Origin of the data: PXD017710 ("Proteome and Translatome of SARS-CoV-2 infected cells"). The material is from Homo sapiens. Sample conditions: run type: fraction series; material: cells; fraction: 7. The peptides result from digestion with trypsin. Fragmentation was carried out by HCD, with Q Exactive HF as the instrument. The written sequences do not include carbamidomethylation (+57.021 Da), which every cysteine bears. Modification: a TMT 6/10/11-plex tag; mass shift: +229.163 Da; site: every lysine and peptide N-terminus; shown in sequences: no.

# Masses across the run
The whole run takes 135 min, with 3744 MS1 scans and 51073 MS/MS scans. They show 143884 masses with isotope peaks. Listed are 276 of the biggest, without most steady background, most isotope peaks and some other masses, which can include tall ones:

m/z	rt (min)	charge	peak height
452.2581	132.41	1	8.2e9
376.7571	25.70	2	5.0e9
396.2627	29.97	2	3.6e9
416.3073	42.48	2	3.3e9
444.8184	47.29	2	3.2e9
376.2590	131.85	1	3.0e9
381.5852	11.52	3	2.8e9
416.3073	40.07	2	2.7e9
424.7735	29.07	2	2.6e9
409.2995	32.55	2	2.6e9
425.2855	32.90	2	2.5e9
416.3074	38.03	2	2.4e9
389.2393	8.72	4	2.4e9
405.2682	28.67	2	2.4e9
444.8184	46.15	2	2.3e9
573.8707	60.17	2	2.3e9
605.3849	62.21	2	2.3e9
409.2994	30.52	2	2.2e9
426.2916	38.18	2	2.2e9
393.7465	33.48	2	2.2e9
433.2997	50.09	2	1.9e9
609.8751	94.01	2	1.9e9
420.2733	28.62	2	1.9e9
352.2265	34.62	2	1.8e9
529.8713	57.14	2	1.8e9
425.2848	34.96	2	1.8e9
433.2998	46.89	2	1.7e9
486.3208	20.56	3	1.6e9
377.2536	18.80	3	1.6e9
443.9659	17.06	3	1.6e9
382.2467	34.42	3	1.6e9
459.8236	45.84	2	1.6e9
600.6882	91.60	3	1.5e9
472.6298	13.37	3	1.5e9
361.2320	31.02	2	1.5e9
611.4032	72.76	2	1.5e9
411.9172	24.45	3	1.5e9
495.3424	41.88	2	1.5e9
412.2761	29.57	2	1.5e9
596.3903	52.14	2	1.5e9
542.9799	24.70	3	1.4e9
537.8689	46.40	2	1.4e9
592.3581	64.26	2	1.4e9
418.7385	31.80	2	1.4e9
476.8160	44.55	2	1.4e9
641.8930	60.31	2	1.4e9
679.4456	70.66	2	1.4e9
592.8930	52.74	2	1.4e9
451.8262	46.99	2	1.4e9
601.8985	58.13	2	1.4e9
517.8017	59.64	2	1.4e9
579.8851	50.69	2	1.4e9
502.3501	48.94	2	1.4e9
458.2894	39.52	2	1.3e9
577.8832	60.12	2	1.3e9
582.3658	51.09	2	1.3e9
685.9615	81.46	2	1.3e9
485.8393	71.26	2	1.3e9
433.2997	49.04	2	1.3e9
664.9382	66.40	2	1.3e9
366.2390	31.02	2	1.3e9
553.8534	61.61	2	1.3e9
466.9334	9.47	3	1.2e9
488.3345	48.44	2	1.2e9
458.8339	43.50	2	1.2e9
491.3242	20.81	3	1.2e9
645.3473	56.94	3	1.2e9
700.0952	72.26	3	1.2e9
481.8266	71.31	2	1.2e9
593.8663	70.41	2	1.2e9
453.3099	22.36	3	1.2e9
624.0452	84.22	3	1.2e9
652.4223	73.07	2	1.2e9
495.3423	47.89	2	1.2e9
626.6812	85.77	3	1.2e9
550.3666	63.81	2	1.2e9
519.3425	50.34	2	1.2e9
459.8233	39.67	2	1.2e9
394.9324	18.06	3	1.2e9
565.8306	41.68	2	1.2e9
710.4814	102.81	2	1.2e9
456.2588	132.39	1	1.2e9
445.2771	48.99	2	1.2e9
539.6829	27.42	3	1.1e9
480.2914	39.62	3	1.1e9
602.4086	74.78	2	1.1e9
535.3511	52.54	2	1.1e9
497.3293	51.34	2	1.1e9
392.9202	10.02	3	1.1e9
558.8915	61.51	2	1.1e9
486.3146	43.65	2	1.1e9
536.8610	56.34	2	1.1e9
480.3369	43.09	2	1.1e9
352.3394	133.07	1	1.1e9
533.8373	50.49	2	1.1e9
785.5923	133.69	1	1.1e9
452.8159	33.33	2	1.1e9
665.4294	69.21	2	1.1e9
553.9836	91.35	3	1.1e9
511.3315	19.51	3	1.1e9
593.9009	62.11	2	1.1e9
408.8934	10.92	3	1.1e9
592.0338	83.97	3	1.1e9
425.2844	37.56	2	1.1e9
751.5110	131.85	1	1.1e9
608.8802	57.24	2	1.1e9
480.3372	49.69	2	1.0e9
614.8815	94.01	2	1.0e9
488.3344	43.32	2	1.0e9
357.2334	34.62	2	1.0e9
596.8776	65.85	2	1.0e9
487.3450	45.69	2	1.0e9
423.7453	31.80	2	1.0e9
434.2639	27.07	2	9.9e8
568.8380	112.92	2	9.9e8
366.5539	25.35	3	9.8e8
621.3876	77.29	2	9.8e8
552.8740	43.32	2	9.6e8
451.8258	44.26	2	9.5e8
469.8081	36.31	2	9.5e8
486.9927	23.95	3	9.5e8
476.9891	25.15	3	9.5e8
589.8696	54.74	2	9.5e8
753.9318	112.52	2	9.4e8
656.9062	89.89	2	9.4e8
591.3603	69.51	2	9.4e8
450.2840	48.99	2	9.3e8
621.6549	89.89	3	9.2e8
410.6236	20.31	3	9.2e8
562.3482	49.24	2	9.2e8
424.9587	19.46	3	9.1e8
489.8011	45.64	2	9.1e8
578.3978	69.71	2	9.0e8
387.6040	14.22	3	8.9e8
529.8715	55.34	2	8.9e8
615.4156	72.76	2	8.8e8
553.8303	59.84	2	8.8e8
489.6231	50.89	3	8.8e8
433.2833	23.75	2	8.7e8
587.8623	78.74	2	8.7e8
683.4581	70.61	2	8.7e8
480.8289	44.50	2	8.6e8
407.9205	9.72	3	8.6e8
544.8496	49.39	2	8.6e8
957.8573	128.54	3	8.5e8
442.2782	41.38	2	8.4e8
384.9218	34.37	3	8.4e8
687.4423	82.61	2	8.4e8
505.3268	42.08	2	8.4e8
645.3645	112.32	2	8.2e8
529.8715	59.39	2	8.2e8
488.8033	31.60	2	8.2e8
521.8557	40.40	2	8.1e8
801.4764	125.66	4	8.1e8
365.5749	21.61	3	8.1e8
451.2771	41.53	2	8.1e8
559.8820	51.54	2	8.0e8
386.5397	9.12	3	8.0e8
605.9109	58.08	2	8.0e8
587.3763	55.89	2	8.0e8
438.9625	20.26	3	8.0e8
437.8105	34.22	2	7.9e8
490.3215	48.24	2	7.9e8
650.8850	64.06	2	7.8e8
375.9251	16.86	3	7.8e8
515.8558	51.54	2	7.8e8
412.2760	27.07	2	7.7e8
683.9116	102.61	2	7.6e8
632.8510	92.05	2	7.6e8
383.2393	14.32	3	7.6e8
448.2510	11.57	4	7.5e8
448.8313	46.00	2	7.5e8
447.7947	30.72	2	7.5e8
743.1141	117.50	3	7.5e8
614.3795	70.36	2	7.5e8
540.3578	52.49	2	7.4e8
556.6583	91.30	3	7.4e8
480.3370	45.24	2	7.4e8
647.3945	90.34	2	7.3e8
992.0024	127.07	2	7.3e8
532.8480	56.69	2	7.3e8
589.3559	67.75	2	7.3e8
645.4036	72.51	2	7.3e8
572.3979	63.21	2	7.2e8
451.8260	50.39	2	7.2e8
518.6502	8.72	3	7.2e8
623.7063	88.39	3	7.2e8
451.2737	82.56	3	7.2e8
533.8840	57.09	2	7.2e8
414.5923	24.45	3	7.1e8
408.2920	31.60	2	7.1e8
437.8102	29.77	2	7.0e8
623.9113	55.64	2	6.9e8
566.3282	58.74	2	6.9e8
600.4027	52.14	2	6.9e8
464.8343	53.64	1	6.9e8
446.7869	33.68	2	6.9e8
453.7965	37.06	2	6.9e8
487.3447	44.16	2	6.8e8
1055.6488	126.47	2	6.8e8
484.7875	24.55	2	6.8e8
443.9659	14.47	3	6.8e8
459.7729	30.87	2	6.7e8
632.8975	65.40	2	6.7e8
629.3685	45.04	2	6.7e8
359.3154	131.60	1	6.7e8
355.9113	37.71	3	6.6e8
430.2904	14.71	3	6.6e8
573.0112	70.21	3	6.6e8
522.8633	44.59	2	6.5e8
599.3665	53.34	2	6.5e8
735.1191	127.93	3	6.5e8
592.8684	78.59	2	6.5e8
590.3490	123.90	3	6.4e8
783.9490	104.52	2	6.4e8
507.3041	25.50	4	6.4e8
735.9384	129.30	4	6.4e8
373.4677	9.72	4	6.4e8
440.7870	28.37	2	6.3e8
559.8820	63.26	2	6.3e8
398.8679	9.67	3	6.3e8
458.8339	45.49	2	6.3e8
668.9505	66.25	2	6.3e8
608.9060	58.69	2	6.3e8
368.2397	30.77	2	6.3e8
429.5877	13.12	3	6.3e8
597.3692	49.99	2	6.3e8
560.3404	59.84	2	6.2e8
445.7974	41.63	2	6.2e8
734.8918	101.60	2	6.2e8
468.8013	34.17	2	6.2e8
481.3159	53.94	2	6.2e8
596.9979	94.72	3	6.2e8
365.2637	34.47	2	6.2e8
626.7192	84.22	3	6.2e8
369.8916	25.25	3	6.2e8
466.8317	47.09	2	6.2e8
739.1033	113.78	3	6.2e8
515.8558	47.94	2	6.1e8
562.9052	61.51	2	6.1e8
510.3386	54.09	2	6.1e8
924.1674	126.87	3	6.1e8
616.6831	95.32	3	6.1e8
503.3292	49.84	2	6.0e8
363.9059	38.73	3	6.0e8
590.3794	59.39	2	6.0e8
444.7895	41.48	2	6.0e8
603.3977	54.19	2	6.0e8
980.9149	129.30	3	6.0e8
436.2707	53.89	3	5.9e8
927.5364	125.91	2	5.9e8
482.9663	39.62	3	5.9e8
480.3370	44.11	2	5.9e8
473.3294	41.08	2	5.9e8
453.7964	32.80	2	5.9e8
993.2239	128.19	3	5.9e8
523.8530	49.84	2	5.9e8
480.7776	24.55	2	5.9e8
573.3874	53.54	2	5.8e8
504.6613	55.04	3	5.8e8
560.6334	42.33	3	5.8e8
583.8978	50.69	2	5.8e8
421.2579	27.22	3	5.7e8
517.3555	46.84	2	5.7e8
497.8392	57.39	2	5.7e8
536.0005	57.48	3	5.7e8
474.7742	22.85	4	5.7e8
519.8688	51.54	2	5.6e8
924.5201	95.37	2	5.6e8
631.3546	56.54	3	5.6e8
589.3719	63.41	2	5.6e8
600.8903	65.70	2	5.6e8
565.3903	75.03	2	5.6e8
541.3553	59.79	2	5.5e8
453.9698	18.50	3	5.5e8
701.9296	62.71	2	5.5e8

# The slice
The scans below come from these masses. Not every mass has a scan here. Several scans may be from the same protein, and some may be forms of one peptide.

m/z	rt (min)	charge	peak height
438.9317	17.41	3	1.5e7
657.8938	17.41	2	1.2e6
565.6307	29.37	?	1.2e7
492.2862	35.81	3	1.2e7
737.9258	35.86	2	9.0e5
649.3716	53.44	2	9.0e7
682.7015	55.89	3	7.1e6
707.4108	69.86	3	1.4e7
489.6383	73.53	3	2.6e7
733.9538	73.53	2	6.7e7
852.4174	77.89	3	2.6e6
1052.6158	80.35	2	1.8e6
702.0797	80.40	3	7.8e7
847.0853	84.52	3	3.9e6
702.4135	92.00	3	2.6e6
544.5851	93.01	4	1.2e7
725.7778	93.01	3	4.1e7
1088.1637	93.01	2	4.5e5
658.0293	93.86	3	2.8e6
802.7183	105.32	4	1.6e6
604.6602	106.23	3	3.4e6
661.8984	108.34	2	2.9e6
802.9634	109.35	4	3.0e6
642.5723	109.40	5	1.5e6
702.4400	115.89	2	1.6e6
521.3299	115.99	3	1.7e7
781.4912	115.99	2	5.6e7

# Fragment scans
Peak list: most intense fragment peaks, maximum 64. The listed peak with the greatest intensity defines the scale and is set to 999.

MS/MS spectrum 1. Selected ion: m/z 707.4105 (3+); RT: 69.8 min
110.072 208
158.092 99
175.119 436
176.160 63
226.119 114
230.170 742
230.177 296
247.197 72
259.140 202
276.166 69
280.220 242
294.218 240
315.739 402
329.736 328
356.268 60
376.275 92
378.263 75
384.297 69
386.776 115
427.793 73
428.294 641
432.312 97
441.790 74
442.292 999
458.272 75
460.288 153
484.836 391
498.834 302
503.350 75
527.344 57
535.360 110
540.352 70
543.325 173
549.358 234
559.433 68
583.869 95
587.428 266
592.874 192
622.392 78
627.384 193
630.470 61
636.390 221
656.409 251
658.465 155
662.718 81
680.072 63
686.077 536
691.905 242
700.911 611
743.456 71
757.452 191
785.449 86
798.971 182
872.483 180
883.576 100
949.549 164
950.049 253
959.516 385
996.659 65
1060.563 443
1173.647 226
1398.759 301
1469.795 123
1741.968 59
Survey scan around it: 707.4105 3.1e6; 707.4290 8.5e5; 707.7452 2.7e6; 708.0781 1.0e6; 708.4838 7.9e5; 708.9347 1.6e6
Candidates:
#1 KAPQLTSSELM(ox)AITR	0.99
Protein: Alpha-fetoprotein (AFP, P02771)
Explained peaks: 175.119 -> y(1), 276.166 -> y(2), 460.288 -> y(4), 587.428 -> b(1), 294.218 -> b(1) 2+, 658.465 -> b(2), 329.736 -> b(2) 2+, 378.263 -> b(3) 2+, 883.576 -> b(4), 442.292 -> b(4) 2+, 996.659 -> b(5), 498.834 -> b(5) 2+, 549.358 -> b(6) 2+, 592.874 -> b(7) 2+, 636.390 -> b(8) 2+, 700.911 -> b(9) 2+, 757.452 -> b(10) 2+, 158.092 -> y(1)-NH3, 259.140 -> y(2)-NH3, 543.325 -> y(5)-CH4SO, 656.409 -> y(6)-CH4SO, 785.449 -> y(7)-CH4SO, 872.483 -> y(8)-CH4SO, 959.516 -> y(9)-CH4SO, 1060.563 -> y(10)-CH4SO, 1173.647 -> y(11)-CH4SO, 1398.759 -> y(13)-CH4SO, 1469.795 -> y(14)-CH4SO, 540.352 -> b(6)-H2O 2+, 583.869 -> b(7)-H2O 2+, 627.384 -> b(8)-H2O 2+, 691.905 -> b(9)-H2O 2+, 559.433 -> a(1), 630.470 -> a(2), 686.077 -> precursor-CH4SO 3+, 226.119 -> PQ internal, 230.170 -> whole tag

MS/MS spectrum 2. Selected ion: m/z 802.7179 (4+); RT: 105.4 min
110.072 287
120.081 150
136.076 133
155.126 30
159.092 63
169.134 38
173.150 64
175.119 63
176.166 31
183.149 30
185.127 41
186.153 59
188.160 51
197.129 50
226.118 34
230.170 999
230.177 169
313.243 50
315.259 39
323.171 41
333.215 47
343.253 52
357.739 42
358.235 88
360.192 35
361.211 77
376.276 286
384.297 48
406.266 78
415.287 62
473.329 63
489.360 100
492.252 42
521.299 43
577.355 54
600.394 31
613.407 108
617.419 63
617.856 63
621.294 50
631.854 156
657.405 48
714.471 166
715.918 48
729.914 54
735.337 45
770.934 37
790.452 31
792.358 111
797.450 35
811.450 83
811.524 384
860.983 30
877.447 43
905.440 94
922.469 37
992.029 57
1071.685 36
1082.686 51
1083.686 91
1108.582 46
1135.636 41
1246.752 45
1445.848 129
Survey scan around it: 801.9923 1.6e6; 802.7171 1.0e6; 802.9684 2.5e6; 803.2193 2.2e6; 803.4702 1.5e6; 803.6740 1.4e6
Candidates:
#1 MMENGIKPVYVFDGKPPQLK	0.99
Protein: Flap endonuclease 1 (FEN1, P39748)
Explained peaks: 376.276 -> y(1), 489.360 -> y(2), 617.419 -> y(3), 714.471 -> y(4), 357.739 -> y(4) 2+, 811.524 -> y(5), 406.266 -> y(5) 2+, 613.407 -> y(7) 2+, 361.211 -> b(1), 492.252 -> b(2), 621.294 -> b(3), 735.337 -> b(4), 792.358 -> b(5), 905.440 -> b(6), 631.854 -> b(7) 2+, 729.914 -> b(9) 2+, 811.450 -> b(10) 2+, 860.983 -> b(11) 2+, 992.029 -> b(13) 2+, 600.394 -> y(3)-NH3, 333.215 -> a(1), 877.447 -> a(6), 169.134 -> PV-CO internal, 197.129 -> PV internal, 226.118 -> PQ internal, 323.171 -> PPQ internal, 360.192 -> PVY internal, 415.287 -> GK internal, 120.081 -> imm F, 136.076 -> imm Y, 230.170 -> whole tag

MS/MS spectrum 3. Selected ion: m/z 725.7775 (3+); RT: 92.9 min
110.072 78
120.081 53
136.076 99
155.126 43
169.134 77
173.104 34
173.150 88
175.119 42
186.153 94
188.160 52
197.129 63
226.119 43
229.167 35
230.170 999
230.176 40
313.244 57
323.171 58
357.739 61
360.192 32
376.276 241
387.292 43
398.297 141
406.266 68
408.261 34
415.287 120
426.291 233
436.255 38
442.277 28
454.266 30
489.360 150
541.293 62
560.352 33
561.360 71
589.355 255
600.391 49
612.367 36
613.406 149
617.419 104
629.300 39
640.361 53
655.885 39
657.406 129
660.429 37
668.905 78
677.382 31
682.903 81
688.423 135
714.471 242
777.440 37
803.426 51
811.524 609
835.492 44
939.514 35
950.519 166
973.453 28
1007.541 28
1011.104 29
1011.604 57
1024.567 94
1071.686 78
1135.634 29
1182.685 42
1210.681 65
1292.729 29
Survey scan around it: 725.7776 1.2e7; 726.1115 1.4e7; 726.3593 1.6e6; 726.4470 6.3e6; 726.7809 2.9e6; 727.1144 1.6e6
Compared with scan 2, this peptide measures about 1032.53 Da lighter. The peaks in common include that scan's y(1), y(2), y(3), y(4), y(4) 2+, y(5), y(5) 2+ and y(7) 2+.
Candidates:
#1 PVYVFDGKPPQLK	0.99
Protein: Flap endonuclease 1 (FEN1, P39748)
Explained peaks: 376.276 -> y(1), 489.360 -> y(2), 617.419 -> y(3), 714.471 -> y(4), 357.739 -> y(4) 2+, 811.524 -> y(5), 406.266 -> y(5) 2+, 613.406 -> y(7) 2+, 426.291 -> b(2), 589.355 -> b(3), 688.423 -> b(4), 835.492 -> b(5), 950.519 -> b(6), 1007.541 -> b(7), 682.903 -> b(8) 2+, 600.391 -> y(3)-NH3, 398.297 -> a(2), 561.360 -> a(3), 660.429 -> a(4), 226.119 -> PQ internal, 323.171 -> PPQ internal, 387.292 -> GK-CO internal, 415.287 -> GK internal, 436.255 -> PPQL internal, 677.382 -> FDGK internal, 120.081 -> imm F, 136.076 -> imm Y, 230.170 -> whole tag

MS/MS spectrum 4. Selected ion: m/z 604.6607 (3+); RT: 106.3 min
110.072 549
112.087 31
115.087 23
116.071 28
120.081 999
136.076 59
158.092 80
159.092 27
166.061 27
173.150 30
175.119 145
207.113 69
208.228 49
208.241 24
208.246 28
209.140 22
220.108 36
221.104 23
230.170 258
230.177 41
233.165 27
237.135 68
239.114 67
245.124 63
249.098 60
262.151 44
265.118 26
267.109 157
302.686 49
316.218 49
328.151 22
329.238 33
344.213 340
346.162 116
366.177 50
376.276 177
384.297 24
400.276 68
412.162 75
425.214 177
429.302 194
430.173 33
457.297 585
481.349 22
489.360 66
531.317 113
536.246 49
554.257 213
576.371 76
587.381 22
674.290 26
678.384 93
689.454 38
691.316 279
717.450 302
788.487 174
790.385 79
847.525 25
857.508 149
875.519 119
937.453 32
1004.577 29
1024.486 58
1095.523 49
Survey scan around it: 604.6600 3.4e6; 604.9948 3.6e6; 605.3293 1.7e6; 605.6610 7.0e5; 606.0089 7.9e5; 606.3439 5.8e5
Candidates:
#1 NIFLASFVHEYSR	0.99
Protein: Alpha-fetoprotein (AFP, P02771)
Explained peaks: 175.119 -> y(1), 262.151 -> y(2), 425.214 -> y(3), 554.257 -> y(4), 691.316 -> y(5), 346.162 -> y(5) 2+, 790.385 -> y(6), 937.453 -> y(7), 1024.486 -> y(8), 1095.523 -> y(9), 344.213 -> b(1), 457.297 -> b(2), 717.450 -> b(4), 788.487 -> b(5), 875.519 -> b(6), 158.092 -> y(1)-NH3, 245.124 -> y(2)-NH3, 536.246 -> y(4)-H2O, 674.290 -> y(5)-NH3, 857.508 -> b(6)-H2O, 1004.577 -> b(7)-H2O, 316.218 -> a(1), 429.302 -> a(2), 576.371 -> a(3), 689.454 -> a(4), 847.525 -> a(6), 209.140 -> VH-CO internal, 237.135 -> VH internal, 239.114 -> HE-CO internal, 249.098 -> HE-H2O internal, 267.109 -> HE internal, 366.177 -> VHE internal, 412.162 -> HEY-H2O internal, 430.173 -> HEY internal, 110.072 -> imm H, 112.087 -> imm R-NH3, 120.081 -> imm F, 136.076 -> imm Y, 230.170 -> whole tag

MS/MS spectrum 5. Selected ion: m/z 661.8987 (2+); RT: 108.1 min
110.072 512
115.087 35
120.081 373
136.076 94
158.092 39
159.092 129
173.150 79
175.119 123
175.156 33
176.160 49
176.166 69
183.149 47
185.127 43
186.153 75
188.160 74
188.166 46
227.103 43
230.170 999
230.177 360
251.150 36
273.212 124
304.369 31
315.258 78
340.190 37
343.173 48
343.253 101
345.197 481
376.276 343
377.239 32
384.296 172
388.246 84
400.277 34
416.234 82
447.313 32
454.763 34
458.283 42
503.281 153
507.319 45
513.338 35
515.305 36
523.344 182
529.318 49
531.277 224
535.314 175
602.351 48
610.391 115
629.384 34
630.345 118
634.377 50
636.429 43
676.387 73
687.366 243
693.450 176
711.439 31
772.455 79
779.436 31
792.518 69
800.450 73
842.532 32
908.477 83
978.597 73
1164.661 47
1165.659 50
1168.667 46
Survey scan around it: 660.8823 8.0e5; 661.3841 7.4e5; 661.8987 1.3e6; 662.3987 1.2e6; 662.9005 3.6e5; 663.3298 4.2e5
Candidates:
#1 DWVGIFK	0.99
Protein: Tax1-binding protein 1 (TAX1BP1, Q86VP1)
Explained peaks: 376.276 -> y(1), 523.344 -> y(2), 636.429 -> y(3), 693.450 -> y(4), 792.518 -> y(5), 978.597 -> y(6), 345.197 -> b(1), 531.277 -> b(2), 630.345 -> b(3), 687.366 -> b(4), 800.450 -> b(5), 388.246 -> y(5)-NH3 2+, 503.281 -> a(2), 602.351 -> a(3), 772.455 -> a(5), 120.081 -> imm F, 159.092 -> imm W, 230.170 -> whole tag

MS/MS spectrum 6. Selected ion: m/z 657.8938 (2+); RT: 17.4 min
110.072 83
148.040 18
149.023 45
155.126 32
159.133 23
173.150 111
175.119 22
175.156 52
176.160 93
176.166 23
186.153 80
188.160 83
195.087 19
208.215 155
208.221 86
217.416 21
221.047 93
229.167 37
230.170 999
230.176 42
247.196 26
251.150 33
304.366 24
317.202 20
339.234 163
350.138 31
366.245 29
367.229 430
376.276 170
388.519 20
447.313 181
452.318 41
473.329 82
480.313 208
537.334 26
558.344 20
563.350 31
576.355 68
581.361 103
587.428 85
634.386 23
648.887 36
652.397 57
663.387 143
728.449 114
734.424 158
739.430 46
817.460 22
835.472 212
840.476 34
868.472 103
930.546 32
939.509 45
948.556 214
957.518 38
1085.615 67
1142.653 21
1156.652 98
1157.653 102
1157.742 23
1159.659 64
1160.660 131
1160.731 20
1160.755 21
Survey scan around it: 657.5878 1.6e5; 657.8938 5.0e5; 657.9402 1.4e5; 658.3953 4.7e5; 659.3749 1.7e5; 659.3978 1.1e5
Candidates:
#1 HLTASEAK	0.99
Protein: Flap endonuclease 1 (FEN1, P39748)
Explained peaks: 376.276 -> y(1), 447.313 -> y(2), 576.355 -> y(3), 663.387 -> y(4), 734.424 -> y(5), 835.472 -> y(6), 948.556 -> y(7), 367.229 -> b(1), 480.313 -> b(2), 581.361 -> b(3), 652.397 -> b(4), 739.430 -> b(5), 868.472 -> b(6), 939.509 -> b(7), 558.344 -> y(3)-H2O, 817.460 -> y(6)-H2O, 930.546 -> y(7)-H2O, 563.350 -> b(3)-H2O, 634.386 -> b(4)-H2O, 339.234 -> a(1), 452.318 -> a(2), 840.476 -> a(6), 648.887 -> precursor-H2O 2+, 110.072 -> imm H, 230.170 -> whole tag

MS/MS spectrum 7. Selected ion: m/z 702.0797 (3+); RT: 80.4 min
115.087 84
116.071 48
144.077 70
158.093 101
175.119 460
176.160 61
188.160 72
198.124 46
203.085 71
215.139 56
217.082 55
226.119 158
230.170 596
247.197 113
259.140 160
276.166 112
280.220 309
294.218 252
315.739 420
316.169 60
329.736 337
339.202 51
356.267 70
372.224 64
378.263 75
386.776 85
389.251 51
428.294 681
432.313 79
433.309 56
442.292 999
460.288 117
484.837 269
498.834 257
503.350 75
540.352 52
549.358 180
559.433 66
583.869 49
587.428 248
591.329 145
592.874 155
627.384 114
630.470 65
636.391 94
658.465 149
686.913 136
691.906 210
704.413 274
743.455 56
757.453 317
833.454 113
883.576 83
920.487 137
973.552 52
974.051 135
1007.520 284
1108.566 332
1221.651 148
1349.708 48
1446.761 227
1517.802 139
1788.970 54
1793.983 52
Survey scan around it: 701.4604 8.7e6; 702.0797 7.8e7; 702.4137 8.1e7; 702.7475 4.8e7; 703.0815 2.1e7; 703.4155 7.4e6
Against scan 1, this peptide measures about 15.99 Da lighter. Shared peaks include that scan's b(5) 2+, b(6) 2+, b(7) 2+, b(8) 2+, b(10) 2+, y(1), y(2) and y(4).
Candidates:
#1 KAPQLTSSELMAITR	0.99
Protein: Alpha-fetoprotein (AFP, P02771)
Explained peaks: 175.119 -> y(1), 276.166 -> y(2), 389.251 -> y(3), 460.288 -> y(4), 591.329 -> y(5), 704.413 -> y(6), 833.454 -> y(7), 920.487 -> y(8), 1007.520 -> y(9), 1108.566 -> y(10), 1221.651 -> y(11), 1349.708 -> y(12), 1446.761 -> y(13), 1517.802 -> y(14), 587.428 -> b(1), 294.218 -> b(1) 2+, 658.465 -> b(2), 329.736 -> b(2) 2+, 378.263 -> b(3) 2+, 883.576 -> b(4), 442.292 -> b(4) 2+, 498.834 -> b(5) 2+, 549.358 -> b(6) 2+, 592.874 -> b(7) 2+, 636.391 -> b(8) 2+, 757.453 -> b(10) 2+, 158.093 -> y(1)-NH3, 259.140 -> y(2)-NH3, 372.224 -> y(3)-NH3, 540.352 -> b(6)-H2O 2+, 583.869 -> b(7)-H2O 2+, 627.384 -> b(8)-H2O 2+, 691.906 -> b(9)-H2O 2+, 559.433 -> a(1), 630.470 -> a(2), 198.124 -> PQ-CO internal, 203.085 -> MA internal, 215.139 -> LT internal, 217.082 -> SE internal, 226.119 -> PQ internal, 316.169 -> LMA internal, 339.202 -> PQL internal, 230.170 -> whole tag

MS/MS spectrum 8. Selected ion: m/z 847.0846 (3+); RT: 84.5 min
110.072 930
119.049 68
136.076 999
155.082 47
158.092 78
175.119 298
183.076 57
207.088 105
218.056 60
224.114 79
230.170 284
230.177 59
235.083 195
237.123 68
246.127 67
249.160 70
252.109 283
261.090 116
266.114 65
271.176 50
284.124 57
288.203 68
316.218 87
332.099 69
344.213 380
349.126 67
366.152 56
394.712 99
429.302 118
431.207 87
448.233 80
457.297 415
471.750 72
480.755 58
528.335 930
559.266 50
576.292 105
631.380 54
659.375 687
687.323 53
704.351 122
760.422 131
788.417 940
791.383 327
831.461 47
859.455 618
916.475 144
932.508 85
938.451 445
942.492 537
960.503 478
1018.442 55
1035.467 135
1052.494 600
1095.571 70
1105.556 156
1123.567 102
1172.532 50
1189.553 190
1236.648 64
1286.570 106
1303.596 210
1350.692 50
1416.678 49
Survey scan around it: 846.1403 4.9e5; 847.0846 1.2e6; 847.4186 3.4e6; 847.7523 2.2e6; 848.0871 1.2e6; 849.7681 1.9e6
Candidates:
#1 NLAMEATYINHNFSQQCLR	0.99
Protein: Eukaryotic translation initiation factor 3 subunit D (EIF3D, O15371)
Explained peaks: 175.119 -> y(1), 288.203 -> y(2), 448.233 -> y(3), 576.292 -> y(4), 704.351 -> y(5), 791.383 -> y(6), 938.451 -> y(7), 1052.494 -> y(8), 1189.553 -> y(9), 1303.596 -> y(10), 1416.678 -> y(11), 344.213 -> b(1), 457.297 -> b(2), 528.335 -> b(3), 659.375 -> b(4), 788.417 -> b(5), 859.455 -> b(6), 960.503 -> b(7), 1123.567 -> b(8), 1236.648 -> b(9), 1350.692 -> b(10), 158.092 -> y(1)-NH3, 271.176 -> y(2)-NH3, 431.207 -> y(3)-NH3, 559.266 -> y(4)-NH3, 687.323 -> y(5)-NH3, 1035.467 -> y(8)-NH3, 1172.532 -> y(9)-NH3, 1286.570 -> y(10)-NH3, 942.492 -> b(7)-H2O, 1105.556 -> b(8)-H2O, 316.218 -> a(1), 429.302 -> a(2), 631.380 -> a(4), 760.422 -> a(5), 831.461 -> a(6), 932.508 -> a(7), 1095.571 -> a(8), 224.114 -> NH-CO internal, 252.109 -> NH internal, 261.090 -> ME internal, 366.152 -> NHN internal, 110.072 -> imm H, 136.076 -> imm Y, 230.170 -> whole tag

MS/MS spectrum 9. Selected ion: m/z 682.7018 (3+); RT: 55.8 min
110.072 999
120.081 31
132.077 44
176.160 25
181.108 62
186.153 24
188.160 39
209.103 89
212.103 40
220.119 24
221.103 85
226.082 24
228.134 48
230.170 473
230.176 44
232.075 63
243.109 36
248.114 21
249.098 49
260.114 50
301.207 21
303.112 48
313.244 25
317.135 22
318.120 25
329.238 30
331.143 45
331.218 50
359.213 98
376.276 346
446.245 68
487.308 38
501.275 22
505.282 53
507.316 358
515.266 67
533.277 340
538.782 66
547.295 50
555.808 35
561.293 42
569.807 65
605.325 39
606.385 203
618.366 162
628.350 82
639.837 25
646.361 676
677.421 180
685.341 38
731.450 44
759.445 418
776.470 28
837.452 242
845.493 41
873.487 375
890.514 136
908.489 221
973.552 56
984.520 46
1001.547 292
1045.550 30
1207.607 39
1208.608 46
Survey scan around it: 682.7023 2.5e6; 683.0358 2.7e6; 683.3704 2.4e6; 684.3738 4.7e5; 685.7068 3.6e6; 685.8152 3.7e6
Candidates:
#1 ESSLLNQHACAVMK	0.99
Protein: Alpha-fetoprotein (AFP, P02771)
Explained peaks: 376.276 -> y(1), 507.316 -> y(2), 606.385 -> y(3), 677.421 -> y(4), 837.452 -> y(5), 908.489 -> y(6), 1045.550 -> y(7), 359.213 -> b(1), 446.245 -> b(2), 533.277 -> b(3), 646.361 -> b(4), 759.445 -> b(5), 873.487 -> b(6), 1001.547 -> b(7), 569.807 -> b(8) 2+, 605.325 -> b(9) 2+, 685.341 -> b(10) 2+, 515.266 -> b(3)-H2O, 628.350 -> b(4)-H2O, 984.520 -> b(7)-NH3, 561.293 -> b(8)-NH3 2+, 331.218 -> a(1), 505.282 -> a(3), 618.366 -> a(4), 731.450 -> a(5), 845.493 -> a(6), 973.552 -> a(7), 181.108 -> HA-CO internal, 209.103 -> HA internal, 228.134 -> LN internal, 232.075 -> AC internal, 243.109 -> NQ internal, 303.112 -> ACA internal, 331.143 -> CAV internal, 110.072 -> imm H, 230.170 -> whole tag

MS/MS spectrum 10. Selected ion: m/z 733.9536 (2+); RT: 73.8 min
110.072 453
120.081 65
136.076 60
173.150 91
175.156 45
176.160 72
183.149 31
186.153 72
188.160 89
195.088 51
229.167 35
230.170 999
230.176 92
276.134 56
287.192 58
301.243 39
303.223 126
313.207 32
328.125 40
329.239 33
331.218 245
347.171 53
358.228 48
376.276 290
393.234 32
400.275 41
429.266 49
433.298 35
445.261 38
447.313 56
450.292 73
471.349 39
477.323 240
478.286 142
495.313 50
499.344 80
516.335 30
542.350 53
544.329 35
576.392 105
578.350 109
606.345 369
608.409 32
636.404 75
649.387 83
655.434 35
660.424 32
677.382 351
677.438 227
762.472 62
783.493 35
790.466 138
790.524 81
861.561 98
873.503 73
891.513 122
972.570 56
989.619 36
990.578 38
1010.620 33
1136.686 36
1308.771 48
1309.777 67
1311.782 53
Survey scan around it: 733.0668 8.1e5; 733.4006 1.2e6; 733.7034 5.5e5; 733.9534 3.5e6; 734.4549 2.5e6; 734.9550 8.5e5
Candidates:
#1 TFQAITVTK	0.99
Protein: Alpha-fetoprotein (AFP, P02771)
Explained peaks: 376.276 -> y(1), 477.323 -> y(2), 576.392 -> y(3), 677.438 -> y(4), 790.524 -> y(5), 861.561 -> y(6), 989.619 -> y(7), 495.313 -> y(7) 2+, 1136.686 -> y(8), 331.218 -> b(1), 478.286 -> b(2), 606.345 -> b(3), 677.382 -> b(4), 790.466 -> b(5), 891.513 -> b(6), 990.578 -> b(7), 873.503 -> b(6)-H2O, 972.570 -> b(7)-H2O, 303.223 -> a(1), 450.292 -> a(2), 578.350 -> a(3), 649.387 -> a(4), 762.472 -> a(5), 276.134 -> FQ internal, 347.171 -> FQA internal, 120.081 -> imm F, 230.170 -> whole tag

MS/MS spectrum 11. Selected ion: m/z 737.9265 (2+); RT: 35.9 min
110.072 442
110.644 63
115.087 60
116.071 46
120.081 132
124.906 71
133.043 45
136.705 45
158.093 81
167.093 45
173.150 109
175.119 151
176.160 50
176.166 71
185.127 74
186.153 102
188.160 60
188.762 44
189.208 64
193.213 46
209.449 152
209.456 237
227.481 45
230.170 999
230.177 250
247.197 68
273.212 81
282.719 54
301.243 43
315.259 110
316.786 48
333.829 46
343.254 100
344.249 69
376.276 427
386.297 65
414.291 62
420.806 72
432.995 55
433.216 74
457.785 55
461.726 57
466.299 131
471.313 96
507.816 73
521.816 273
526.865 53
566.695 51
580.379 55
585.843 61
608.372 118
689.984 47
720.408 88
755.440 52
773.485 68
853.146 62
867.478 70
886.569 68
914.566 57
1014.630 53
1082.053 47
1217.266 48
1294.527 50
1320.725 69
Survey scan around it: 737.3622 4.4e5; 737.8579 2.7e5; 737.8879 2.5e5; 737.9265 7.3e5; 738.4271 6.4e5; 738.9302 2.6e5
Candidates:
#1 LAGHFTQDK	0.98
Protein: Peroxisomal targeting signal 1 receptor (PEX5, P50542)
Explained peaks: 376.276 -> y(1), 720.408 -> y(4), 867.478 -> y(5), 343.254 -> b(1), 414.291 -> b(2), 471.313 -> b(3), 608.372 -> b(4), 755.440 -> b(5), 315.259 -> a(1), 386.297 -> a(2), 580.379 -> a(4), 110.072 -> imm H, 120.081 -> imm F, 230.170 -> whole tag

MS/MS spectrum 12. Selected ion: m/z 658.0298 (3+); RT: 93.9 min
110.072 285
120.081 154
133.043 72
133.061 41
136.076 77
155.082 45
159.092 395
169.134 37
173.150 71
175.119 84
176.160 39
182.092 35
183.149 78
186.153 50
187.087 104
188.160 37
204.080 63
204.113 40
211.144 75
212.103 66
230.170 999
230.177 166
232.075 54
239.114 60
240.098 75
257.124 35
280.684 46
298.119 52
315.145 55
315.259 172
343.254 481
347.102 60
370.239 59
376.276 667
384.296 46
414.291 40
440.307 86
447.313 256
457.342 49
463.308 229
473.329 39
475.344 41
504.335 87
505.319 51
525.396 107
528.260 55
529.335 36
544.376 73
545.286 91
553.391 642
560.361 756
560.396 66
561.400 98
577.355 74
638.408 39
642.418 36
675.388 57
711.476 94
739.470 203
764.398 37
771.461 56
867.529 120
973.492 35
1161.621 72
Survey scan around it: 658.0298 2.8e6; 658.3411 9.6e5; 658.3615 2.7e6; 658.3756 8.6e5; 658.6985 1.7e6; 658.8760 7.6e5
Candidates:
#1 LPLWQQACADPSK	0.99
Protein: BAR/IMD domain-containing adapter protein 2 (BAIAP2, Q9UQB8)
Explained peaks: 376.276 -> y(1), 463.308 -> y(2), 560.361 -> y(3), 280.684 -> y(3) 2+, 675.388 -> y(4), 343.254 -> b(1), 440.307 -> b(2), 553.391 -> b(3), 739.470 -> b(4), 867.529 -> b(5), 315.259 -> a(1), 525.396 -> a(3), 711.476 -> a(4), 183.149 -> PL-CO internal, 204.080 -> AC-CO internal, 211.144 -> PL internal, 232.075 -> AC internal, 257.124 -> QQ internal, 315.145 -> WQ internal, 347.102 -> CAD internal, 133.043 -> imm C(cam), 159.092 -> imm W, 230.170 -> whole tag

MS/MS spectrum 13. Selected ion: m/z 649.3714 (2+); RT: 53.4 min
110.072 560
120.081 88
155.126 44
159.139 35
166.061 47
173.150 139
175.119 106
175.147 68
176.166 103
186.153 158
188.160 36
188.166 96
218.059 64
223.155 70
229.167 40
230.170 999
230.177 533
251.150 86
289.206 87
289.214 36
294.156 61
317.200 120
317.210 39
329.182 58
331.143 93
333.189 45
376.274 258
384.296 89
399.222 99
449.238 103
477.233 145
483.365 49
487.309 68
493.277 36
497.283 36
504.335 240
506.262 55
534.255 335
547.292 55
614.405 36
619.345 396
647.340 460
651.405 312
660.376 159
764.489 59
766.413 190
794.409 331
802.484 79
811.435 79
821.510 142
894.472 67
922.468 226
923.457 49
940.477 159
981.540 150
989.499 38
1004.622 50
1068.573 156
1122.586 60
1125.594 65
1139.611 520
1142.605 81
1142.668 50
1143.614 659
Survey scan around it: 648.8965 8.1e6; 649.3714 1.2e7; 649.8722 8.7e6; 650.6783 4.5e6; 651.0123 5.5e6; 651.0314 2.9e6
Candidates:
#1 SCGLFQK	0.99
Protein: Alpha-fetoprotein (AFP, P02771)
Explained peaks: 376.274 -> y(1), 504.335 -> y(2), 651.405 -> y(3), 764.489 -> y(4), 821.510 -> y(5), 981.540 -> y(6), 317.200 -> b(1), 477.233 -> b(2), 534.255 -> b(3), 647.340 -> b(4), 794.409 -> b(5), 922.468 -> b(6), 487.309 -> y(2)-NH3, 289.206 -> a(1), 449.238 -> a(2), 506.262 -> a(3), 619.345 -> a(4), 766.413 -> a(5), 894.472 -> a(6), 331.143 -> CGL internal, 120.081 -> imm F, 230.170 -> whole tag

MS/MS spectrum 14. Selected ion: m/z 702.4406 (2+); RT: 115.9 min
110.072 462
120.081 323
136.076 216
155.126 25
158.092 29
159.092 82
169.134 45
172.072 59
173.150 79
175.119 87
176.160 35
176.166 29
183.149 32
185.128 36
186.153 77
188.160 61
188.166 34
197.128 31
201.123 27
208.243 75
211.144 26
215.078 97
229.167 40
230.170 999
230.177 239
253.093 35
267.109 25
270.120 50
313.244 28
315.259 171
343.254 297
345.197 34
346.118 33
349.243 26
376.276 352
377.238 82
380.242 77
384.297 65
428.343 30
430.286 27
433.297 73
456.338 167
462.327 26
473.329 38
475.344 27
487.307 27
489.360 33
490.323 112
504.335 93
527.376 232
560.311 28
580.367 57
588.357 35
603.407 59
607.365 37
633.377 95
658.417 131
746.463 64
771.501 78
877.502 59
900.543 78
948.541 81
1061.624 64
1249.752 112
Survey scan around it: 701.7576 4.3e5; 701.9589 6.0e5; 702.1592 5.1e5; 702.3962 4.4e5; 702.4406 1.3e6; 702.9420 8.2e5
Candidates:
#1 LLAMLEQK	0.99
Protein: Protein Spindly (SPDL1, Q96EA4)
Explained peaks: 376.276 -> y(1), 504.335 -> y(2), 633.377 -> y(3), 746.463 -> y(4), 877.502 -> y(5), 948.541 -> y(6), 1061.624 -> y(7), 343.254 -> b(1), 456.338 -> b(2), 527.376 -> b(3), 658.417 -> b(4), 771.501 -> b(5), 900.543 -> b(6), 487.307 -> y(2)-NH3, 315.259 -> a(1), 428.343 -> a(2), 230.170 -> whole tag

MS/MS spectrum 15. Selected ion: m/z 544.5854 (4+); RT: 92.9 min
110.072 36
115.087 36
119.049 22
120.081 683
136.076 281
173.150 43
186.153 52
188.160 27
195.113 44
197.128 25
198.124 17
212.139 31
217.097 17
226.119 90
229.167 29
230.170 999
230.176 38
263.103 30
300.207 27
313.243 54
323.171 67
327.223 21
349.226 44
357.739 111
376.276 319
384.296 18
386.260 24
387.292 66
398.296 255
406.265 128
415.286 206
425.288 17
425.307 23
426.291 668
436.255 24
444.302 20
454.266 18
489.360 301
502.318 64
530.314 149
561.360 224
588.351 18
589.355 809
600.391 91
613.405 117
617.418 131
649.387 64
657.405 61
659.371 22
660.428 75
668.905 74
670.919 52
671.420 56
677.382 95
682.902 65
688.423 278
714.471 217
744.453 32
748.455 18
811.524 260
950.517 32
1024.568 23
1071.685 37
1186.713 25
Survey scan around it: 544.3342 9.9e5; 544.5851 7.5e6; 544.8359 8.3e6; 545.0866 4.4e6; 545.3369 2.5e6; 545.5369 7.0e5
The same neutral mass as scan 3, in a different charge state and at about the same time. Shared peaks include scan 3's y(1), y(2), y(3), y(4), y(4) 2+, y(5), y(5) 2+ and y(7) 2+.
Candidates:
#1 PVYVFDGKPPQLK	0.99
Protein: Flap endonuclease 1 (FEN1, P39748)
Explained peaks: 376.276 -> y(1), 489.360 -> y(2), 617.418 -> y(3), 714.471 -> y(4), 357.739 -> y(4) 2+, 811.524 -> y(5), 406.265 -> y(5) 2+, 613.405 -> y(7) 2+, 670.919 -> y(8) 2+, 744.453 -> y(9) 2+, 327.223 -> b(1), 426.291 -> b(2), 589.355 -> b(3), 688.423 -> b(4), 950.517 -> b(6), 682.902 -> b(8) 2+, 600.391 -> y(3)-NH3, 349.226 -> y(4)-NH3 2+, 398.296 -> a(2), 561.360 -> a(3), 660.428 -> a(4), 195.113 -> PP internal, 198.124 -> PQ-CO internal, 226.119 -> PQ internal, 263.103 -> FD internal, 323.171 -> PPQ internal, 387.292 -> GK-CO internal, 415.286 -> GK internal, 436.255 -> PPQL internal, 530.314 -> DGK internal, 677.382 -> FDGK internal, 120.081 -> imm F, 136.076 -> imm Y, 230.170 -> whole tag, 671.420 -> y(8) 2+ iso1

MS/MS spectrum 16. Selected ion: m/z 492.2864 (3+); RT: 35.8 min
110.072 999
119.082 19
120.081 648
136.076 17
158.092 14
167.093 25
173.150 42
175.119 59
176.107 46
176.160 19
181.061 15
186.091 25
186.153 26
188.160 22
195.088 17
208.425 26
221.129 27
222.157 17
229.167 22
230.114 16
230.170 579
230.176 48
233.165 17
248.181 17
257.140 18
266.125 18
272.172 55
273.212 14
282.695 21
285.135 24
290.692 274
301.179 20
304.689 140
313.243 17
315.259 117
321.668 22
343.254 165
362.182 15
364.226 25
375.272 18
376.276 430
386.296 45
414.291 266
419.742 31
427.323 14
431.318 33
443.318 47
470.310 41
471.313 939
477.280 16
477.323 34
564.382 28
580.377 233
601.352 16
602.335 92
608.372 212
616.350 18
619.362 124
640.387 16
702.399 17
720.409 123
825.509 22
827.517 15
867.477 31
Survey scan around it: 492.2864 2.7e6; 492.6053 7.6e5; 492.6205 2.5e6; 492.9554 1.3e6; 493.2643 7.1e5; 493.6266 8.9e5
The same neutral mass as scan 11, in a different charge state and at about the same time. The peaks in common include that scan's b(1), b(2), b(3), b(4), y(1), y(4) and y(5).
Candidates:
#1 LAGHFTQDK	0.99
Protein: Peroxisomal targeting signal 1 receptor (PEX5, P50542)
Explained peaks: 376.276 -> y(1), 619.362 -> y(3), 720.409 -> y(4), 867.477 -> y(5), 343.254 -> b(1), 414.291 -> b(2), 471.313 -> b(3), 608.372 -> b(4), 304.689 -> b(4) 2+, 601.352 -> y(3)-H2O, 602.335 -> y(3)-NH3, 301.179 -> y(3)-H2O 2+, 702.399 -> y(4)-H2O, 419.742 -> b(6)-H2O 2+, 315.259 -> a(1), 386.296 -> a(2), 443.318 -> a(3), 580.377 -> a(4), 167.093 -> GH-CO internal, 195.088 -> GH internal, 230.114 -> TQ internal, 257.140 -> HF-CO internal, 266.125 -> AGH internal, 285.135 -> HF internal, 110.072 -> imm H, 120.081 -> imm F, 230.170 -> whole tag

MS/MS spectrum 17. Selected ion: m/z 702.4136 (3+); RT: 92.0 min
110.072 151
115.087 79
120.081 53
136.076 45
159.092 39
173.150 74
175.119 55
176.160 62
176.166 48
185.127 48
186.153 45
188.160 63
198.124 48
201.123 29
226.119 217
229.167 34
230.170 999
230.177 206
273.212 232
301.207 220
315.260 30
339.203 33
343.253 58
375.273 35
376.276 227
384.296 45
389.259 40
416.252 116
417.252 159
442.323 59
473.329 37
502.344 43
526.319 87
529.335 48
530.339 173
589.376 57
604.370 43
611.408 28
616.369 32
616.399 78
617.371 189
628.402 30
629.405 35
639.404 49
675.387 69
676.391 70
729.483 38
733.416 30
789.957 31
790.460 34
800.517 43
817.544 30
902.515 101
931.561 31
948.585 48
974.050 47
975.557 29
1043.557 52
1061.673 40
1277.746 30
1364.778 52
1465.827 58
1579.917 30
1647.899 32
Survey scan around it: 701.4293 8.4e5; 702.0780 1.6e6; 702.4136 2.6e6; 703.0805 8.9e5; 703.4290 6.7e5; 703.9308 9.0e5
Candidates:
#1 APQLTSSELMAITRK via the M+1 peak	0.99
Protein: Alpha-fetoprotein (AFP, P02771)
Explained peaks: 376.276 -> y(1), 817.544 -> y(5), 948.585 -> y(6), 1061.673 -> y(7), 1277.746 -> y(9), 1364.778 -> y(10), 1465.827 -> y(11), 733.416 -> y(11) 2+, 789.957 -> y(12) 2+, 902.515 -> y(14) 2+, 301.207 -> b(1), 526.319 -> b(3), 639.404 -> b(4), 1043.557 -> b(8), 616.399 -> y(3)-NH3, 729.483 -> y(4)-NH3, 800.517 -> y(5)-NH3, 931.561 -> y(6)-NH3, 273.212 -> a(1), 611.408 -> a(4), 339.203 -> PQL internal, 230.170 -> whole tag, 790.460 -> y(12) 2+ iso1

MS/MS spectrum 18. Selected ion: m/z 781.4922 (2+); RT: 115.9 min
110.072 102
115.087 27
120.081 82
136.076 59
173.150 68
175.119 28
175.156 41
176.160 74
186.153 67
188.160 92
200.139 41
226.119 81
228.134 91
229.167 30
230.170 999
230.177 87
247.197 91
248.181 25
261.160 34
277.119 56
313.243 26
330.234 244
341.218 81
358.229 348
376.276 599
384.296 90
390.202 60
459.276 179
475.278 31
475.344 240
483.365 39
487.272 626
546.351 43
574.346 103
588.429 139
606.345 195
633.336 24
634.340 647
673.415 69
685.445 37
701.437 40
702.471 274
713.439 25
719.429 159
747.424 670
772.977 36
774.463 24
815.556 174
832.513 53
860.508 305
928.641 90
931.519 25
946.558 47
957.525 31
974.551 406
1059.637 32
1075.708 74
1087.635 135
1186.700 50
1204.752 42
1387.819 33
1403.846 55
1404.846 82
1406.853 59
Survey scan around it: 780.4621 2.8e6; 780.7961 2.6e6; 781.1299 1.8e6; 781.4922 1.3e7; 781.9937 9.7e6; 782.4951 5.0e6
Candidates:
#1 QEFLINLVK	0.99
Protein: Alpha-fetoprotein (AFP, P02771)
Explained peaks: 376.276 -> y(1), 475.344 -> y(2), 588.429 -> y(3), 702.471 -> y(4), 815.556 -> y(5), 928.641 -> y(6), 1075.708 -> y(7), 1204.752 -> y(8), 358.229 -> b(1), 487.272 -> b(2), 634.340 -> b(3), 747.424 -> b(4), 860.508 -> b(5), 974.551 -> b(6), 1087.635 -> b(7), 1186.700 -> b(8), 685.445 -> y(4)-NH3, 957.525 -> b(6)-NH3, 330.234 -> a(1), 459.276 -> a(2), 606.345 -> a(3), 719.429 -> a(4), 832.513 -> a(5), 946.558 -> a(6), 1059.637 -> a(7), 772.977 -> precursor-NH3 2+, 200.139 -> IN-CO internal, 228.134 -> IN internal, 261.160 -> FL internal, 277.119 -> EF internal, 341.218 -> LIN internal, 390.202 -> EFL internal, 120.081 -> imm F, 230.170 -> whole tag

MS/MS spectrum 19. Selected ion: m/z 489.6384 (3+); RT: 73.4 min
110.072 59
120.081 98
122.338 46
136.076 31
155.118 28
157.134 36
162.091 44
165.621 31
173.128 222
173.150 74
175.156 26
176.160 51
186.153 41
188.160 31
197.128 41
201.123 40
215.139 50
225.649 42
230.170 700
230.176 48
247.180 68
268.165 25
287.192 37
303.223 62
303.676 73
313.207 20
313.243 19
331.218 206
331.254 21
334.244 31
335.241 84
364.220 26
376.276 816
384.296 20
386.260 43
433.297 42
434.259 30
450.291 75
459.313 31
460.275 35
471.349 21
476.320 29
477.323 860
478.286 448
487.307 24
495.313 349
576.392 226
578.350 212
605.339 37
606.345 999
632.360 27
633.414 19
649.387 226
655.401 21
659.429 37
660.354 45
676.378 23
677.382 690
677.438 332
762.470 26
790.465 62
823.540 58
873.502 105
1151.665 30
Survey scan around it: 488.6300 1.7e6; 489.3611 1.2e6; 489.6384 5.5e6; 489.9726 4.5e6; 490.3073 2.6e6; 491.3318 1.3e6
The same neutral mass as scan 10, in a different charge state and at about the same time. Shared peaks include scan 10's b(3), b(4), b(5), y(1), y(2), y(3), y(4) and y(7) 2+.
Candidates:
#1 TFQAITVTK	0.99
Protein: Alpha-fetoprotein (AFP, P02771)
Explained peaks: 376.276 -> y(1), 477.323 -> y(2), 576.392 -> y(3), 677.438 -> y(4), 495.313 -> y(7) 2+, 331.218 -> b(1), 478.286 -> b(2), 606.345 -> b(3), 677.382 -> b(4), 790.465 -> b(5), 459.313 -> y(2)-H2O, 659.429 -> y(4)-H2O, 460.275 -> b(2)-H2O, 660.354 -> b(4)-NH3, 873.502 -> b(6)-H2O, 303.223 -> a(1), 450.291 -> a(2), 578.350 -> a(3), 649.387 -> a(4), 762.470 -> a(5), 173.128 -> TV-CO internal, 197.128 -> IT-H2O internal, 201.123 -> TV internal, 215.139 -> IT internal, 120.081 -> imm F, 230.170 -> whole tag

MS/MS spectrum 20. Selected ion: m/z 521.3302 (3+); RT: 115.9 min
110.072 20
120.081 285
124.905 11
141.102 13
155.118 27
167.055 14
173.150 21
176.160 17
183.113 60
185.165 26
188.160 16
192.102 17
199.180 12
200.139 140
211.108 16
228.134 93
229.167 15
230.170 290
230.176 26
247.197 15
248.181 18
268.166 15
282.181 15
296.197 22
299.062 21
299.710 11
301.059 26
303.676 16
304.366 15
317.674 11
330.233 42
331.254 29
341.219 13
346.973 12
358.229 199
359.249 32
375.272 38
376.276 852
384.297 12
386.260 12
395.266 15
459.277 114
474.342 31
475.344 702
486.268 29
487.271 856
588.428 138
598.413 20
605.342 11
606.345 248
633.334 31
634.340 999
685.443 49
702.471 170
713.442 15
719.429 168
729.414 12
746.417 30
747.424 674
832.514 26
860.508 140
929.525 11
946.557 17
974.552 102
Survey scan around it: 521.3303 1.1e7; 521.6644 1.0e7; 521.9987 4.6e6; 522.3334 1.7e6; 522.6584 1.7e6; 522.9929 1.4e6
Same neutral mass as scan 18, at another charge and at about the same time. Shared peaks include that scan's b(3), b(4), b(5), b(6), y(1), y(2), y(3) and y(4).
Candidates:
#1 QEFLINLVK	0.99
Protein: Alpha-fetoprotein (AFP, P02771)
Explained peaks: 376.276 -> y(1), 475.344 -> y(2), 588.428 -> y(3), 702.471 -> y(4), 358.229 -> b(1), 487.271 -> b(2), 634.340 -> b(3), 747.424 -> b(4), 860.508 -> b(5), 974.552 -> b(6), 359.249 -> y(1)-NH3, 685.443 -> y(4)-NH3, 729.414 -> b(4)-H2O, 330.233 -> a(1), 459.277 -> a(2), 606.345 -> a(3), 719.429 -> a(4), 832.514 -> a(5), 946.557 -> a(6), 200.139 -> IN-CO internal, 228.134 -> IN internal, 341.219 -> LIN internal, 120.081 -> imm F, 230.170 -> whole tag

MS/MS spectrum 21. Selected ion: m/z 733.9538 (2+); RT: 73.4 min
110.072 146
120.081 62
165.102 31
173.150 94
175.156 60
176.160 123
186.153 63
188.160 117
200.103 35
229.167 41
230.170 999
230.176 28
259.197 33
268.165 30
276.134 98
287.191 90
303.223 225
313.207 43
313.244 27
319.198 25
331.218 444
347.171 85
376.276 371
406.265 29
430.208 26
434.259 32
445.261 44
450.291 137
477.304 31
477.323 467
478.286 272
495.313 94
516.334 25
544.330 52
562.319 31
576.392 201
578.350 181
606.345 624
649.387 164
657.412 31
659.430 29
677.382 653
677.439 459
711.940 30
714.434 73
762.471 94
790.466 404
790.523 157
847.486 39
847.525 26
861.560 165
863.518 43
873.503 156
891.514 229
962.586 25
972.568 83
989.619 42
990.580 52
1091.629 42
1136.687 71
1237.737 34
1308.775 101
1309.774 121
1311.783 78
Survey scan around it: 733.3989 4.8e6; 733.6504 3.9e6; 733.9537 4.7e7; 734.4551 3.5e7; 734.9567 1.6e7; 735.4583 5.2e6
Same neutral mass as scan 19, at another charge and at about the same time. Shared peaks include scan 19's b(3), b(4), b(5), y(1), y(2), y(3), y(4) and y(7) 2+.
Candidates:
#1 TFQAITVTK	0.99
Protein: Alpha-fetoprotein (AFP, P02771)
Explained peaks: 376.276 -> y(1), 477.323 -> y(2), 576.392 -> y(3), 677.439 -> y(4), 790.523 -> y(5), 861.560 -> y(6), 989.619 -> y(7), 495.313 -> y(7) 2+, 1136.687 -> y(8), 331.218 -> b(1), 478.286 -> b(2), 606.345 -> b(3), 677.382 -> b(4), 790.466 -> b(5), 891.514 -> b(6), 990.580 -> b(7), 1091.629 -> b(8), 659.430 -> y(4)-H2O, 873.503 -> b(6)-H2O, 972.568 -> b(7)-H2O, 303.223 -> a(1), 450.291 -> a(2), 578.350 -> a(3), 649.387 -> a(4), 762.471 -> a(5), 863.518 -> a(6), 962.586 -> a(7), 200.103 -> QA internal, 276.134 -> FQ internal, 347.171 -> FQA internal, 120.081 -> imm F, 230.170 -> whole tag

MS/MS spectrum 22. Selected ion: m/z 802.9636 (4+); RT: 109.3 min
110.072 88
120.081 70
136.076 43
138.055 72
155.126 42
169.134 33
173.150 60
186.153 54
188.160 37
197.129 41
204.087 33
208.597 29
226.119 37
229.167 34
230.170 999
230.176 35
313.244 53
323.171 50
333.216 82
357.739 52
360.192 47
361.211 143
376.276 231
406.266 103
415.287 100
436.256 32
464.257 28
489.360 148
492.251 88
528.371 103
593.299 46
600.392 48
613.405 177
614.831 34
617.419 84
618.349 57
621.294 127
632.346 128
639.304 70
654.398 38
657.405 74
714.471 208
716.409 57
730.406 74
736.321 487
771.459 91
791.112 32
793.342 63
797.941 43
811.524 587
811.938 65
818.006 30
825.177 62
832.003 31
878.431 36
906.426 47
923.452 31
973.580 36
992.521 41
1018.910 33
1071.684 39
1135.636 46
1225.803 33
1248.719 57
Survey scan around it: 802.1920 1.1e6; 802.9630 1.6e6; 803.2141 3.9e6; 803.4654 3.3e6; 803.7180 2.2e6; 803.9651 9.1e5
Against scan 2, this peptide measures about 0.98 Da heavier. Recurring here: that scan's y(1), y(2), y(3), y(4), y(4) 2+, y(5), y(5) 2+ and y(7) 2+. Moved by the same mass, divided by the ion's charge: scan 2's b(4) to 736.321, b(5) to 793.342, b(6) to 906.426, b(7) 2+ to 632.346, b(9) 2+ to 730.406.
Candidates:
#1 MMEN(deam)GIKPVYVFDGKPPQLK	0.99
Protein: Flap endonuclease 1 (FEN1, P39748)
Explained peaks: 376.276 -> y(1), 489.360 -> y(2), 617.419 -> y(3), 714.471 -> y(4), 357.739 -> y(4) 2+, 811.524 -> y(5), 406.266 -> y(5) 2+, 1225.803 -> y(7), 613.405 -> y(7) 2+, 973.580 -> y(13) 2+, 825.177 -> y(16) 3+, 361.211 -> b(1), 492.251 -> b(2), 621.294 -> b(3), 736.321 -> b(4), 793.342 -> b(5), 906.426 -> b(6), 632.346 -> b(7) 2+, 730.406 -> b(9) 2+, 811.938 -> b(10) 2+, 992.521 -> b(13) 2+, 600.392 -> y(3)-NH3, 333.216 -> a(1), 464.257 -> a(2), 593.299 -> a(3), 878.431 -> a(6), 169.134 -> PV-CO internal, 197.129 -> PV internal, 226.119 -> PQ internal, 323.171 -> PPQ internal, 360.192 -> PVY internal, 415.287 -> GK internal, 436.256 -> PPQL internal, 528.371 -> GIK internal, 120.081 -> imm F, 136.076 -> imm Y, 230.170 -> whole tag

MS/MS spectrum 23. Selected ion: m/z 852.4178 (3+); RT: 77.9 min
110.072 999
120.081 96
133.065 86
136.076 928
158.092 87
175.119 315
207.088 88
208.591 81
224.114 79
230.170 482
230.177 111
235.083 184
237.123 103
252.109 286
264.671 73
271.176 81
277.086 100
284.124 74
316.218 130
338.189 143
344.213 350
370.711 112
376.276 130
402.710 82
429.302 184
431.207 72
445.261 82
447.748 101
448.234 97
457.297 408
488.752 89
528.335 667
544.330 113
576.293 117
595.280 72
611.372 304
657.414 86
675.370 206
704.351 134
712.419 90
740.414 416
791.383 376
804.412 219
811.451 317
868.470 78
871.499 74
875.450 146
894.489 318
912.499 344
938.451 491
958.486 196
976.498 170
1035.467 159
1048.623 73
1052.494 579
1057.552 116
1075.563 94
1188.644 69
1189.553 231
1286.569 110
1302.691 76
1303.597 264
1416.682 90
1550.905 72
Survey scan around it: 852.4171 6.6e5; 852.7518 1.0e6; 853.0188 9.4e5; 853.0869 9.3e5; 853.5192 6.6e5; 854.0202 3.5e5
Compared with scan 8, the neutral mass is about 16.00 Da heavier. The peaks in common include that scan's y(4), y(5), y(6), y(7), y(8), y(9), y(10) and y(11). Shifted by that mass: that scan's b(4) to 675.370, b(5) to 804.412, b(6) to 875.450, b(7) to 976.498.
Candidates:
#1 NLAM(ox)EATYINHNFSQQCLR	0.99
Protein: Eukaryotic translation initiation factor 3 subunit D (EIF3D, O15371)
Explained peaks: 175.119 -> y(1), 448.234 -> y(3), 576.293 -> y(4), 704.351 -> y(5), 791.383 -> y(6), 938.451 -> y(7), 1052.494 -> y(8), 1189.553 -> y(9), 595.280 -> y(9) 2+, 1303.597 -> y(10), 1416.682 -> y(11), 344.213 -> b(1), 457.297 -> b(2), 528.335 -> b(3), 675.370 -> b(4), 804.412 -> b(5), 875.450 -> b(6), 976.498 -> b(7), 158.092 -> y(1)-NH3, 271.176 -> y(2)-NH3, 431.207 -> y(3)-NH3, 1035.467 -> y(8)-NH3, 1286.569 -> y(10)-NH3, 611.372 -> b(4)-CH4SO, 740.414 -> b(5)-CH4SO, 811.451 -> b(6)-CH4SO, 912.499 -> b(7)-CH4SO, 958.486 -> b(7)-H2O, 1075.563 -> b(8)-CH4SO, 1188.644 -> b(9)-CH4SO, 1302.691 -> b(10)-CH4SO, 316.218 -> a(1), 429.302 -> a(2), 224.114 -> NH-CO internal, 252.109 -> NH internal, 277.086 -> M(ox)E internal, 110.072 -> imm H, 120.081 -> imm F, 136.076 -> imm Y, 230.170 -> whole tag

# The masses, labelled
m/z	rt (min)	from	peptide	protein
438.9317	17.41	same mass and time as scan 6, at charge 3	HLTASEAK	FEN1
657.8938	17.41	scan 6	HLTASEAK	FEN1
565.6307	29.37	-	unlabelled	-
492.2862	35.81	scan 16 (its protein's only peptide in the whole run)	LAGHFTQDK	PEX5 (rests on one peptide)
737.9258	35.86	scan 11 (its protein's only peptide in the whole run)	LAGHFTQDK	PEX5 (rests on one peptide)
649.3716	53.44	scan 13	SCGLFQK	AFP
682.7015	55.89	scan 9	ESSLLNQHACAVMK	AFP
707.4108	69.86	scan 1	KAPQLTSSELM(ox)AITR	AFP
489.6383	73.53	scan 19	TFQAITVTK	AFP
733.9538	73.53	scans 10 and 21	TFQAITVTK	AFP
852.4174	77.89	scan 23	NLAM(ox)EATYINHNFSQQCLR	EIF3D
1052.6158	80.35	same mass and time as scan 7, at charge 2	KAPQLTSSELMAITR	AFP
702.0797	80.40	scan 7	KAPQLTSSELMAITR	AFP
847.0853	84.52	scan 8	NLAMEATYINHNFSQQCLR	EIF3D
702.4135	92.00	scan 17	APQLTSSELMAITRK via the M+1 peak	AFP
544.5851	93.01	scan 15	PVYVFDGKPPQLK	FEN1
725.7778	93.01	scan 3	PVYVFDGKPPQLK	FEN1
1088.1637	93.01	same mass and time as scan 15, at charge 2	PVYVFDGKPPQLK	FEN1
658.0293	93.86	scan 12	LPLWQQACADPSK	BAIAP2
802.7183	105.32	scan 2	MMENGIKPVYVFDGKPPQLK	FEN1
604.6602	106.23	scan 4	NIFLASFVHEYSR	AFP
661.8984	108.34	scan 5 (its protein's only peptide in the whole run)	DWVGIFK	TAX1BP1 (rests on one peptide)
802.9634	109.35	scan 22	MMEN(deam)GIKPVYVFDGKPPQLK	FEN1
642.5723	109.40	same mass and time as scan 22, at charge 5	MMEN(deam)GIKPVYVFDGKPPQLK	FEN1
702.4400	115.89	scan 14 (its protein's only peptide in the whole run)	LLAMLEQK	SPDL1 (rests on one peptide)
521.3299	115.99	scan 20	QEFLINLVK	AFP
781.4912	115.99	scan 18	QEFLINLVK	AFP

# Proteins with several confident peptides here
- Scans 1, 4, 7, 9, 10, 13, 17, 18, 19, 20 and 21: 7 peptides of Alpha-fetoprotein (AFP, P02771). These scans cover residues 215-228, 234-242, 348-360, 415-421, 438-453 and 550-558 of its 609 residues.
- Scans 2, 3, 6, 15 and 22: 3 peptides of Flap endonuclease 1 (FEN1, P39748). These scans cover residues 74-93 and 193-200 of its 380 residues.